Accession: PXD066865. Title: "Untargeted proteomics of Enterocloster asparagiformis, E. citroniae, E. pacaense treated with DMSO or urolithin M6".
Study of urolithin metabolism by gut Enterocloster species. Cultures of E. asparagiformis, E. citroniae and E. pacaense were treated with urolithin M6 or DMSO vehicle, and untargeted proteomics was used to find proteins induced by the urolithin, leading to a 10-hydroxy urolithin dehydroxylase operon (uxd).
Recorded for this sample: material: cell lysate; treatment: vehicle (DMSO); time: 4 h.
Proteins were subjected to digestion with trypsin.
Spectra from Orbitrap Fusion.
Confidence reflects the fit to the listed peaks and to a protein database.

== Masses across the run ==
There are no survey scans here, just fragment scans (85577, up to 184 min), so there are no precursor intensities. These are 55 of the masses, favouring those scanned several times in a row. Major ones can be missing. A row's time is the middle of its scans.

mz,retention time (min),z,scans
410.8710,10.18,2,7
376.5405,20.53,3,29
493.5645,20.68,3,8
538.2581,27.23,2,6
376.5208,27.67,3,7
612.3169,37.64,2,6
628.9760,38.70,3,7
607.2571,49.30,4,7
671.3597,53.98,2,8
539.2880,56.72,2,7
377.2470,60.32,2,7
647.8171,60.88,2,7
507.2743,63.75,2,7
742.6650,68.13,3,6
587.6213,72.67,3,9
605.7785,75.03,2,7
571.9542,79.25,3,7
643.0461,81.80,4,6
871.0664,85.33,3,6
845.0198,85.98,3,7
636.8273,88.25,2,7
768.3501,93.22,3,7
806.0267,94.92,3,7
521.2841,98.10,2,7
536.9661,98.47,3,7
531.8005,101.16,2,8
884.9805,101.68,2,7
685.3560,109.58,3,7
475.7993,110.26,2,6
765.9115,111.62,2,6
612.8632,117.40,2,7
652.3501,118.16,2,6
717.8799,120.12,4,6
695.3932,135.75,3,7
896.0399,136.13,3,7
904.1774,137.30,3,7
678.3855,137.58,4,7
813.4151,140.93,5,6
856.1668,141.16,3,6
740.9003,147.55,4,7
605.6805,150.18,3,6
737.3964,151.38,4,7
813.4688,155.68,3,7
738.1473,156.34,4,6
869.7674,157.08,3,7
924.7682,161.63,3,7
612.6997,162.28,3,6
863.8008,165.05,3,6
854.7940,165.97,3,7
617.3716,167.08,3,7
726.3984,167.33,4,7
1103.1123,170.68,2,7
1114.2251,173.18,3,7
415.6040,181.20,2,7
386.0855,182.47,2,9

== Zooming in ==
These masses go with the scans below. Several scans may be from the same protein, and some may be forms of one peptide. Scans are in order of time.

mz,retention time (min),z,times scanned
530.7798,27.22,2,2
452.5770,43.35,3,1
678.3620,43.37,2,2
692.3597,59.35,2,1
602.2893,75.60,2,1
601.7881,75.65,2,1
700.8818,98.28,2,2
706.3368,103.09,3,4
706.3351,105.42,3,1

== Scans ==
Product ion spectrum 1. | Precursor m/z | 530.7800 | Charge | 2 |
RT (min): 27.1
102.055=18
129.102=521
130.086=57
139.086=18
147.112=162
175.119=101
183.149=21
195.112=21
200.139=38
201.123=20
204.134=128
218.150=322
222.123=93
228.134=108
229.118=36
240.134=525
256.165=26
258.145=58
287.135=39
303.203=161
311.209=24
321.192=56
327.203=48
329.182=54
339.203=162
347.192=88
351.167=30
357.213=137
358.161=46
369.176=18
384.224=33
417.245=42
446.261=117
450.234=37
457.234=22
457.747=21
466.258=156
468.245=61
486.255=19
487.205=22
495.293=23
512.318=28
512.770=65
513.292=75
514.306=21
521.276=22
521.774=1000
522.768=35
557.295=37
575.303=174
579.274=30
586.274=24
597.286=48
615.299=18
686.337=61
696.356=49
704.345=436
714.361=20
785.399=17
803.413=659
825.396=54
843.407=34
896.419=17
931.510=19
Interpreted peaks:
  102.055 a1
  129.102 y1-H2O
  130.086 y1-NH3
  147.112 y1
  200.139 y2-H2O
  201.123 y2-NH3
  218.150 y2
  229.118 internal VE
  240.134 b2-H2O
  258.145 b2
  329.182 y3-H2O
  339.203 b3-H2O
  347.192 y3
  357.213 b3
  358.161 internal VEE
  446.261 y4
  457.747 y8-NH3²⁺
  466.258 y8²⁺
  468.245 b4-H2O
  486.255 b4
  487.205 internal EEVE
  521.774 prec-H2O²⁺
  557.295 y5-H2O
  575.303 y5
  597.286 b5-H2O
  615.299 b5
  686.337 y6-H2O
  696.356 b6-H2O
  704.345 y6
  714.361 b6
  785.399 y7-H2O
  803.413 y7
  825.396 b7-H2O
  843.407 b7
  931.510 y8
Ranked matches:
- EKVEEVEAK	near certain, 99%
Protein: a variant or close relative of BMP family ABC transporter substrate-binding protein (ABID13_003432, A0AA41FG62, Enterocloster citroniae)

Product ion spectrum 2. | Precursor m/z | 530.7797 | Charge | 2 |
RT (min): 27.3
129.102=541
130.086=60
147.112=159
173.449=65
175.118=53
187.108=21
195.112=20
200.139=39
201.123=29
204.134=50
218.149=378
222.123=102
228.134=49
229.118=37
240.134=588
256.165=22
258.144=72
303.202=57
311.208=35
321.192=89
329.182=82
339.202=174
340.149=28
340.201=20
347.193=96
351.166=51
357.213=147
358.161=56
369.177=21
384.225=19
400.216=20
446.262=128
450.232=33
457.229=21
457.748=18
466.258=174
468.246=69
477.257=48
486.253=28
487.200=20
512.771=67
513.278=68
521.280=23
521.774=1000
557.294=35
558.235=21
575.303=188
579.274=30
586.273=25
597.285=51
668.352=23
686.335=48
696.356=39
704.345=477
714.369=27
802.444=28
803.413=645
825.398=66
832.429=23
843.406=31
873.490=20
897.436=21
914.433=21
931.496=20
Same precursor as scan 1 and at about the same time. Shared peaks include scan 1's y1, y2, y3, y4, y5, y6, y7 and y8²⁺.
Interpreted peaks:
  129.102 y1-H2O
  130.086 y1-NH3
  147.112 y1
  200.139 y2-H2O
  201.123 y2-NH3
  218.149 y2
  229.118 internal VE
  240.134 b2-H2O
  258.144 b2
  329.182 y3-H2O
  339.202 b3-H2O
  340.149 internal VEE-H2O
  347.193 y3
  357.213 b3
  358.161 internal VEE
  446.262 y4
  457.229 internal VEEV
  457.748 y8-NH3²⁺
  466.258 y8²⁺
  468.246 b4-H2O
  486.253 b4
  487.200 internal EEVE
  521.774 prec-H2O²⁺
  557.294 y5-H2O
  575.303 y5
  597.285 b5-H2O
  686.335 y6-H2O
  696.356 b6-H2O
  704.345 y6
  714.369 b6
  803.413 y7
  825.398 b7-H2O
  843.406 b7
Ranked matches:
- EKVEEVEAK	near certain, 99%
Protein: a variant or close relative of BMP family ABC transporter substrate-binding protein (ABID13_003432, A0AA41FG62, Enterocloster citroniae)

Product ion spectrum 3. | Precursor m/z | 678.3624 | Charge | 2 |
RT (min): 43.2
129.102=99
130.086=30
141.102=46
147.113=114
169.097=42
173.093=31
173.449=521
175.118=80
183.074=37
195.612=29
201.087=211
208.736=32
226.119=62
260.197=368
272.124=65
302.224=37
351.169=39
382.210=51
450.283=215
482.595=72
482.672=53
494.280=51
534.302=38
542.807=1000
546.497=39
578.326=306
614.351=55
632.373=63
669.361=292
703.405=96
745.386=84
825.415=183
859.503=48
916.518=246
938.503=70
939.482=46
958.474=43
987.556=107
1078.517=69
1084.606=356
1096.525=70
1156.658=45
Interpreted peaks:
  129.102 y1-H2O
  130.086 y1-NH3
  141.102 internal AP-CO
  147.113 y1
  169.097 internal AP
  173.093 a2
  183.074 b2-H2O
  201.087 b2
  226.119 internal PAG
  260.197 y2
  272.124 b3
  351.169 b4-H2O
  382.210 internal PAGGV
  494.280 y10²⁺
  534.302 y11-NH3²⁺
  542.807 y11²⁺
  578.326 y12²⁺
  614.351 y5-H2O
  632.373 y5
  669.361 prec-H2O²⁺
  703.405 y6
  859.503 y8
  916.518 y9
  987.556 y10
  1078.517 b12-H2O
  1084.606 y11
  1096.525 b12
Ranked matches:
- EAAPAGGVAKEDLK	near certain, 99%
Protein: a variant or close relative of BMP family ABC transporter substrate-binding protein (ABID13_003432, A0AA41FG62, Enterocloster citroniae)

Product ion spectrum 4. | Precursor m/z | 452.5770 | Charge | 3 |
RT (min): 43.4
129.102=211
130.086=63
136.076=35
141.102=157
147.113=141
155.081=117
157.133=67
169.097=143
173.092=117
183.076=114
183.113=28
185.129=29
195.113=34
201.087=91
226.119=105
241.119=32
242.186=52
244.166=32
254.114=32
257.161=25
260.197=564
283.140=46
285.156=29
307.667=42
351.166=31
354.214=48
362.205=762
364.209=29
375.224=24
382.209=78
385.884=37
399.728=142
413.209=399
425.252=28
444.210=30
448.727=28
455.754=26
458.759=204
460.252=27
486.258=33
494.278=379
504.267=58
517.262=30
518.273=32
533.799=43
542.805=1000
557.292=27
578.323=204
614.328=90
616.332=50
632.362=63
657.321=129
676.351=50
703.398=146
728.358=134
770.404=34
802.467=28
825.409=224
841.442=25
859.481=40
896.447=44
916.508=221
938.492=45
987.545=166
The same neutral mass as scan 3, in a different charge state and at about the same time. Shared peaks include that scan's y2, y5, y6, y9, y10, y10²⁺, y11²⁺ and y12²⁺.
Interpreted peaks:
  129.102 y1-H2O
  130.086 y1-NH3
  141.102 internal AP-CO
  147.113 y1
  169.097 internal AP
  173.092 a2
  183.076 b2-H2O
  201.087 b2
  226.119 internal PAG
  242.186 y2-H2O
  254.114 b3-H2O
  260.197 y2
  283.140 internal PAGG
  285.156 internal AGGV
  351.166 b4-H2O
  362.205 y11³⁺
  375.224 y3
  382.209 internal PAGGV
  385.884 y12³⁺
  444.210 internal AKED
  458.759 y9²⁺
  486.258 y4-H2O
  494.278 y10²⁺
  504.267 y4
  533.799 y11-H2O²⁺
  542.805 y11²⁺
  578.323 y12²⁺
  632.362 y5
  703.398 y6
  802.467 y7
  859.481 y8
  916.508 y9
  987.545 y10
Ranked matches:
- EAAPAGGVAKEDLK	near certain, 99%
Protein: a variant or close relative of BMP family ABC transporter substrate-binding protein (ABID13_003432, A0AA41FG62, Enterocloster citroniae)

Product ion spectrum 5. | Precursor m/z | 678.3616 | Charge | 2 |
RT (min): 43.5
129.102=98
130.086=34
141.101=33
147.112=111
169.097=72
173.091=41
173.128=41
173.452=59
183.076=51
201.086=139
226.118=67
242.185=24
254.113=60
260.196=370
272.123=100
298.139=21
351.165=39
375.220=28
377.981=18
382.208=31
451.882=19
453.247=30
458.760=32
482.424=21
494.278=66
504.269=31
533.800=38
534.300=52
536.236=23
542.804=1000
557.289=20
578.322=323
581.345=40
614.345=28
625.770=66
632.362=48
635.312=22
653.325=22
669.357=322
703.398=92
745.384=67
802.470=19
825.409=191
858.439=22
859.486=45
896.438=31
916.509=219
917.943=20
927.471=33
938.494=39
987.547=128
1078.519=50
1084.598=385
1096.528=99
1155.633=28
Same neutral mass as scan 4, at another charge and at about the same time. Shared peaks include that scan's y7, y8, y9, y9²⁺, y10, y10²⁺, y11²⁺ and y12²⁺.
Interpreted peaks:
  129.102 y1-H2O
  130.086 y1-NH3
  141.101 internal AP-CO
  147.112 y1
  169.097 internal AP
  173.091 a2
  183.076 b2-H2O
  201.086 b2
  226.118 internal PAG
  242.185 y2-H2O
  254.113 b3-H2O
  260.196 y2
  272.123 b3
  351.165 b4-H2O
  375.220 y3
  382.208 internal PAGGV
  453.247 internal PAGGVA
  458.760 y9²⁺
  494.278 y10²⁺
  504.269 y4
  533.800 y11-H2O²⁺
  542.804 y11²⁺
  578.322 y12²⁺
  614.345 y5-H2O
  632.362 y5
  635.312 b8-H2O
  653.325 b8
  669.357 prec-H2O²⁺
  703.398 y6
  802.470 y7
  859.486 y8
  916.509 y9
  987.547 y10
  1078.519 b12-H2O
  1084.598 y11
  1096.528 b12
  1155.633 y12
Ranked matches:
- EAAPAGGVAKEDLK	near certain, 99%
Protein: a variant or close relative of BMP family ABC transporter substrate-binding protein (ABID13_003432, A0AA41FG62, Enterocloster citroniae)

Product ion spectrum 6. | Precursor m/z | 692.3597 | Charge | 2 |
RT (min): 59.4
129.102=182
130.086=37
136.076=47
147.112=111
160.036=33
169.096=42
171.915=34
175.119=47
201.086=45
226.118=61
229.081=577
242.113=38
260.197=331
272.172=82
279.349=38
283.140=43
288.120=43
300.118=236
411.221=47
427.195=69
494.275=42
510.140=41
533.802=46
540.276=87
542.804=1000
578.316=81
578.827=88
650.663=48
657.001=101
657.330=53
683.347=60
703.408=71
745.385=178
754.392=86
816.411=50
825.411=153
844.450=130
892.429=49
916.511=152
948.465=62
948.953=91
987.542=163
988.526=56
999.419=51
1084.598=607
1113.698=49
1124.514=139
Relative to scan 3, this peptide measures about 27.99 Da heavier. The peaks in common include scan 3's y2, y6, y9, y10, y10²⁺, y11, y11²⁺ and y12²⁺. Moved by the same mass: that scan's b2 to 229.081, b3 to 300.118, b12 to 1124.514.
Interpreted peaks:
  129.102 y1-H2O
  130.086 y1-NH3
  147.112 y1
  169.096 internal AP
  201.086 a2
  226.118 internal PAG
  229.081 b2
  260.197 y2
  283.140 internal PAGG
  300.118 b3
  494.275 y10²⁺
  533.802 y11-H2O²⁺
  542.804 y11²⁺
  578.316 y12²⁺
  683.347 prec-H2O²⁺
  703.408 y6
  916.511 y9
  987.542 y10
  1084.598 y11
  1124.514 b12
Ranked matches:
- (+27.99)-EAAPAGGVAKEDLK	very likely, 85%
Protein: a variant or close relative of BMP family ABC transporter substrate-binding protein (ABID13_003432, A0AA41FG62, Enterocloster citroniae)

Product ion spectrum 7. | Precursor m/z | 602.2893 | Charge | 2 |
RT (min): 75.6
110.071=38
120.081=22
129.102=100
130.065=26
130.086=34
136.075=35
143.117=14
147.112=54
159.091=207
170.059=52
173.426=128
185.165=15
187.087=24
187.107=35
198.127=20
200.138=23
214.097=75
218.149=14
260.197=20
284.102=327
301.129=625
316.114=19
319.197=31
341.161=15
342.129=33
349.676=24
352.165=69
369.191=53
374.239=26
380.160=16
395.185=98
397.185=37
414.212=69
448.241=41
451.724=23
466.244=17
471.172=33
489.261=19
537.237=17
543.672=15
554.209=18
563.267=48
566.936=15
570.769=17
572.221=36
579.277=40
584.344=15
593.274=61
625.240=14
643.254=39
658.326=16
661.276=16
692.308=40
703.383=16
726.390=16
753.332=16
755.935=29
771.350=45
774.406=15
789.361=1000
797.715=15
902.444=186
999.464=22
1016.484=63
Interpreted peaks:
  129.102 y1-H2O
  130.086 y1-NH3
  147.112 y1
  159.091 Imm-W
  200.138 y2-H2O
  218.149 y2
  284.102 b2-NH3
  301.129 b2
  319.197 y3
  342.129 internal PED
  395.185 y7²⁺
  397.185 b3-NH3
  414.212 b3
  448.241 y4
  451.724 y8²⁺
  471.172 internal PEDE
  563.267 y5
  572.221 internal PEDET
  593.274 prec-NH3²⁺
  643.254 internal PEDETA
  692.308 y6
  771.350 y7-H2O
  789.361 y7
  902.444 y8
  999.464 y9-NH3
  1016.484 y9
Ranked matches:
- WNIPEDETAK picked at isotope +1	near certain, 99%
Protein: BMP family ABC transporter substrate-binding protein (ABID13_003432, A0AA41FG62, Enterocloster citroniae)

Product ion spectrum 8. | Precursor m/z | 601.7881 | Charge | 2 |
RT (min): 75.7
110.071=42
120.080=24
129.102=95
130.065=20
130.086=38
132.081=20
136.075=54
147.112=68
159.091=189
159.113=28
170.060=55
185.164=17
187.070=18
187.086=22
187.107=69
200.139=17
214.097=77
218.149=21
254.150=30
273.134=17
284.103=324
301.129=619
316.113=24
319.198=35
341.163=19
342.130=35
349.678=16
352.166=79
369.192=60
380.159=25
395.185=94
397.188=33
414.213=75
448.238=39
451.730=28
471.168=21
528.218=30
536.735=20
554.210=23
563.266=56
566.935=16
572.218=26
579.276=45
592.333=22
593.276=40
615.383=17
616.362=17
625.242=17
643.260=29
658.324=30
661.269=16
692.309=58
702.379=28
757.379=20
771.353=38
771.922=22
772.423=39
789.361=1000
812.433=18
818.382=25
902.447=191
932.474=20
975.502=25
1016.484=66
Interpreted peaks:
  129.102 y1-H2O
  130.086 y1-NH3
  147.112 y1
  159.091 Imm-W
  200.139 y2-H2O
  218.149 y2
  273.134 a2
  284.103 b2-NH3
  301.129 b2
  319.198 y3
  342.130 internal PED
  395.185 y7²⁺
  397.188 b3-NH3
  414.213 b3
  448.238 y4
  451.730 y8²⁺
  471.168 internal PEDE
  563.266 y5
  572.218 internal PEDET
  593.276 prec-NH3²⁺
  643.260 internal PEDETA
  692.309 y6
  771.353 y7-H2O
  789.361 y7
  902.447 y8
  1016.484 y9
Ranked matches:
- WNIPEDETAK	near certain, 99%
Protein: BMP family ABC transporter substrate-binding protein (ABID13_003432, A0AA41FG62, Enterocloster citroniae)

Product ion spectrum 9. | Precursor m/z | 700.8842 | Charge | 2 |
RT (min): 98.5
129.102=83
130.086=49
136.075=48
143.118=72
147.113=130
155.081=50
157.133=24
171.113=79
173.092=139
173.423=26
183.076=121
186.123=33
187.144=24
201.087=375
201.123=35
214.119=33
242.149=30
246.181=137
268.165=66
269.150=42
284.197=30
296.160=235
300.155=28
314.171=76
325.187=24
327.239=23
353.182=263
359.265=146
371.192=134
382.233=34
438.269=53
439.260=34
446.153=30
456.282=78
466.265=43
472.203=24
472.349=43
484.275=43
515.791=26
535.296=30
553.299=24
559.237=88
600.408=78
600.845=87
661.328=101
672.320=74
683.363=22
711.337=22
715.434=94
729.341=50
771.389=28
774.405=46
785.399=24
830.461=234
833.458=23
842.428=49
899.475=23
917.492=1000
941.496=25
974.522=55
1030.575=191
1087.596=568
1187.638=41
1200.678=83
Interpreted peaks:
  129.102 y1-H2O
  130.086 y1-NH3
  143.118 internal LG-CO
  147.113 y1
  171.113 internal LG
  173.092 a2
  183.076 b2-H2O
  201.087 b2
  201.123 internal LS
  242.149 internal QI
  246.181 y2
  284.197 internal LGL
  296.160 b3-H2O
  314.171 b3
  353.182 b4-H2O
  359.265 y3
  371.192 b4
  446.153 internal SDDQ
  456.282 a5
  466.265 b5-H2O
  472.203 internal DDQI
  472.349 y4
  484.275 b5
  515.791 y9²⁺
  535.296 y10-H2O²⁺
  553.299 b6-H2O
  600.408 y5
  600.845 y11²⁺
  715.434 y6
  830.461 y7
  899.475 y8-H2O
  917.492 y8
  1030.575 y9
  1087.596 y10
  1200.678 y11
Ranked matches:
- EALGLSDDQIIVK	near certain, 99%
Protein: BMP family ABC transporter substrate-binding protein (ABID13_003432, A0AA41FG62, Enterocloster citroniae)

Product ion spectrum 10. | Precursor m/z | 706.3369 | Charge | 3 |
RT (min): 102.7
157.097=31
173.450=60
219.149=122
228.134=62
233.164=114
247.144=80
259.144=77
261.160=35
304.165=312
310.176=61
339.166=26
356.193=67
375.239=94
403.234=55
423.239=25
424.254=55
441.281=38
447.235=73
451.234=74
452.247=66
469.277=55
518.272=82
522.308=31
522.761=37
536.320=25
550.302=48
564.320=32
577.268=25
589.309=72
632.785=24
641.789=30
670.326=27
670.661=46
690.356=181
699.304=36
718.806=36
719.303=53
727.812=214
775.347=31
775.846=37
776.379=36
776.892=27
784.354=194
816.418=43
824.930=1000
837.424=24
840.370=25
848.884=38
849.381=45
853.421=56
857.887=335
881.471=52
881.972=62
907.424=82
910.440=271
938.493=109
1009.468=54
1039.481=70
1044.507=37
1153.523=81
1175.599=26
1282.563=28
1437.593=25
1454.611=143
Interpreted peaks:
  157.097 b2
  219.149 internal FV-CO
  233.164 internal FI-CO
  247.144 internal FV
  261.160 internal FI
  304.165 b3
  310.176 y2
  375.239 a4
  403.234 b4
  447.235 y3
  451.234 internal GFVF
  518.272 y4
  522.308 a5
  550.302 b5
  577.268 y10²⁺
  589.309 y5
  632.785 y11-H2O²⁺
  641.789 y11²⁺
  690.356 y6
  699.304 y12²⁺
  718.806 y13-H2O²⁺
  719.303 y13-NH3²⁺
  727.812 y13²⁺
  775.347 y14-H2O²⁺
  775.846 y14-NH3²⁺
  784.354 y14²⁺
  848.884 y15-H2O²⁺
  849.381 y15-NH3²⁺
  853.421 y7
  857.887 y15²⁺
  907.424 y16²⁺
  910.440 y8
  1009.468 y18²⁺
  1039.481 y9
  1153.523 y10
  1282.563 y11
  1437.593 y13-NH3
  1454.611 y13
Ranked matches:
- VGFVFIGDENEGYTAAHYK	near certain, 99%
Protein: a variant or close relative of BMP family ABC transporter substrate-binding protein (ABID13_003432, A0AA41FG62, Enterocloster citroniae)

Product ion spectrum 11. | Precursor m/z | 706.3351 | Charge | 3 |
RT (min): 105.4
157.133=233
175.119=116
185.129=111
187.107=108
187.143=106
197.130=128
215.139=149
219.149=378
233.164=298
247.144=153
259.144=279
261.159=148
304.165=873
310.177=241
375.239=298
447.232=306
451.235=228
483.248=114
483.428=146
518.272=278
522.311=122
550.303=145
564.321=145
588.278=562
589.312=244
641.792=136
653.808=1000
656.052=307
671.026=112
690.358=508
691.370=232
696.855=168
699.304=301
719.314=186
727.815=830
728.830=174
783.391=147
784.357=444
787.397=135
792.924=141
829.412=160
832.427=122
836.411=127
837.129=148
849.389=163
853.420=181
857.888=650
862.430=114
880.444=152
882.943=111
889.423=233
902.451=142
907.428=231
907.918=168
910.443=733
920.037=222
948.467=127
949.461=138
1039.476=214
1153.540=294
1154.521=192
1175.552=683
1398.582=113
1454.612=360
Same precursor as scan 10, but 3 min later. Recurring here: that scan's y10, y11²⁺, y12²⁺, y13, y13²⁺, y14²⁺, y15²⁺ and y16²⁺.
Interpreted peaks:
  219.149 internal FV-CO
  233.164 internal FI-CO
  247.144 internal FV
  261.159 internal FI
  304.165 b3
  310.177 y2
  447.232 y3
  451.235 internal GFVF
  518.272 y4
  522.311 a5
  550.303 b5
  589.312 y5
  641.792 y11²⁺
  690.358 y6
  699.304 y12²⁺
  727.815 y13²⁺
  784.357 y14²⁺
  849.389 y15-NH3²⁺
  853.420 y7
  857.888 y15²⁺
  907.428 y16²⁺
  910.443 y8
  1039.476 y9
  1153.540 y10
  1454.612 y13
Ranked matches:
- VGFVFIGDENEGYTAAHYK	near certain, 99%
Protein: a variant or close relative of BMP family ABC transporter substrate-binding protein (ABID13_003432, A0AA41FG62, Enterocloster citroniae)

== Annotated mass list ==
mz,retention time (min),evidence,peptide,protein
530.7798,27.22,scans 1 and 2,EKVEEVEAK,a variant or close relative of BMP family ABC transporter substrate-binding protein (A0AA41FG62)
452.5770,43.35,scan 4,EAAPAGGVAKEDLK,a variant or close relative of BMP family ABC transporter substrate-binding protein (A0AA41FG62)
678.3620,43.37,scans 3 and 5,EAAPAGGVAKEDLK,a variant or close relative of BMP family ABC transporter substrate-binding protein (A0AA41FG62)
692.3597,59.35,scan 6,(+27.99)-EAAPAGGVAKEDLK,a variant or close relative of BMP family ABC transporter substrate-binding protein (A0AA41FG62)
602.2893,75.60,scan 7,WNIPEDETAK picked at isotope +1,BMP family ABC transporter substrate-binding protein (A0AA41FG62)
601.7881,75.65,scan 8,WNIPEDETAK,BMP family ABC transporter substrate-binding protein (A0AA41FG62)
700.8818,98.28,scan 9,EALGLSDDQIIVK,BMP family ABC transporter substrate-binding protein (A0AA41FG62)
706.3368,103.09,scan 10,VGFVFIGDENEGYTAAHYK,a variant or close relative of BMP family ABC transporter substrate-binding protein (A0AA41FG62)
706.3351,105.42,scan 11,VGFVFIGDENEGYTAAHYK,a variant or close relative of BMP family ABC transporter substrate-binding protein (A0AA41FG62)

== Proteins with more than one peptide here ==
- Scans 1, 2, 3, 4, 5, 6, 7, 8, 9, 10 and 11: 5 peptides of BMP family ABC transporter substrate-binding protein (ABID13_003432, A0AA41FG62, Enterocloster citroniae) or of its close relatives.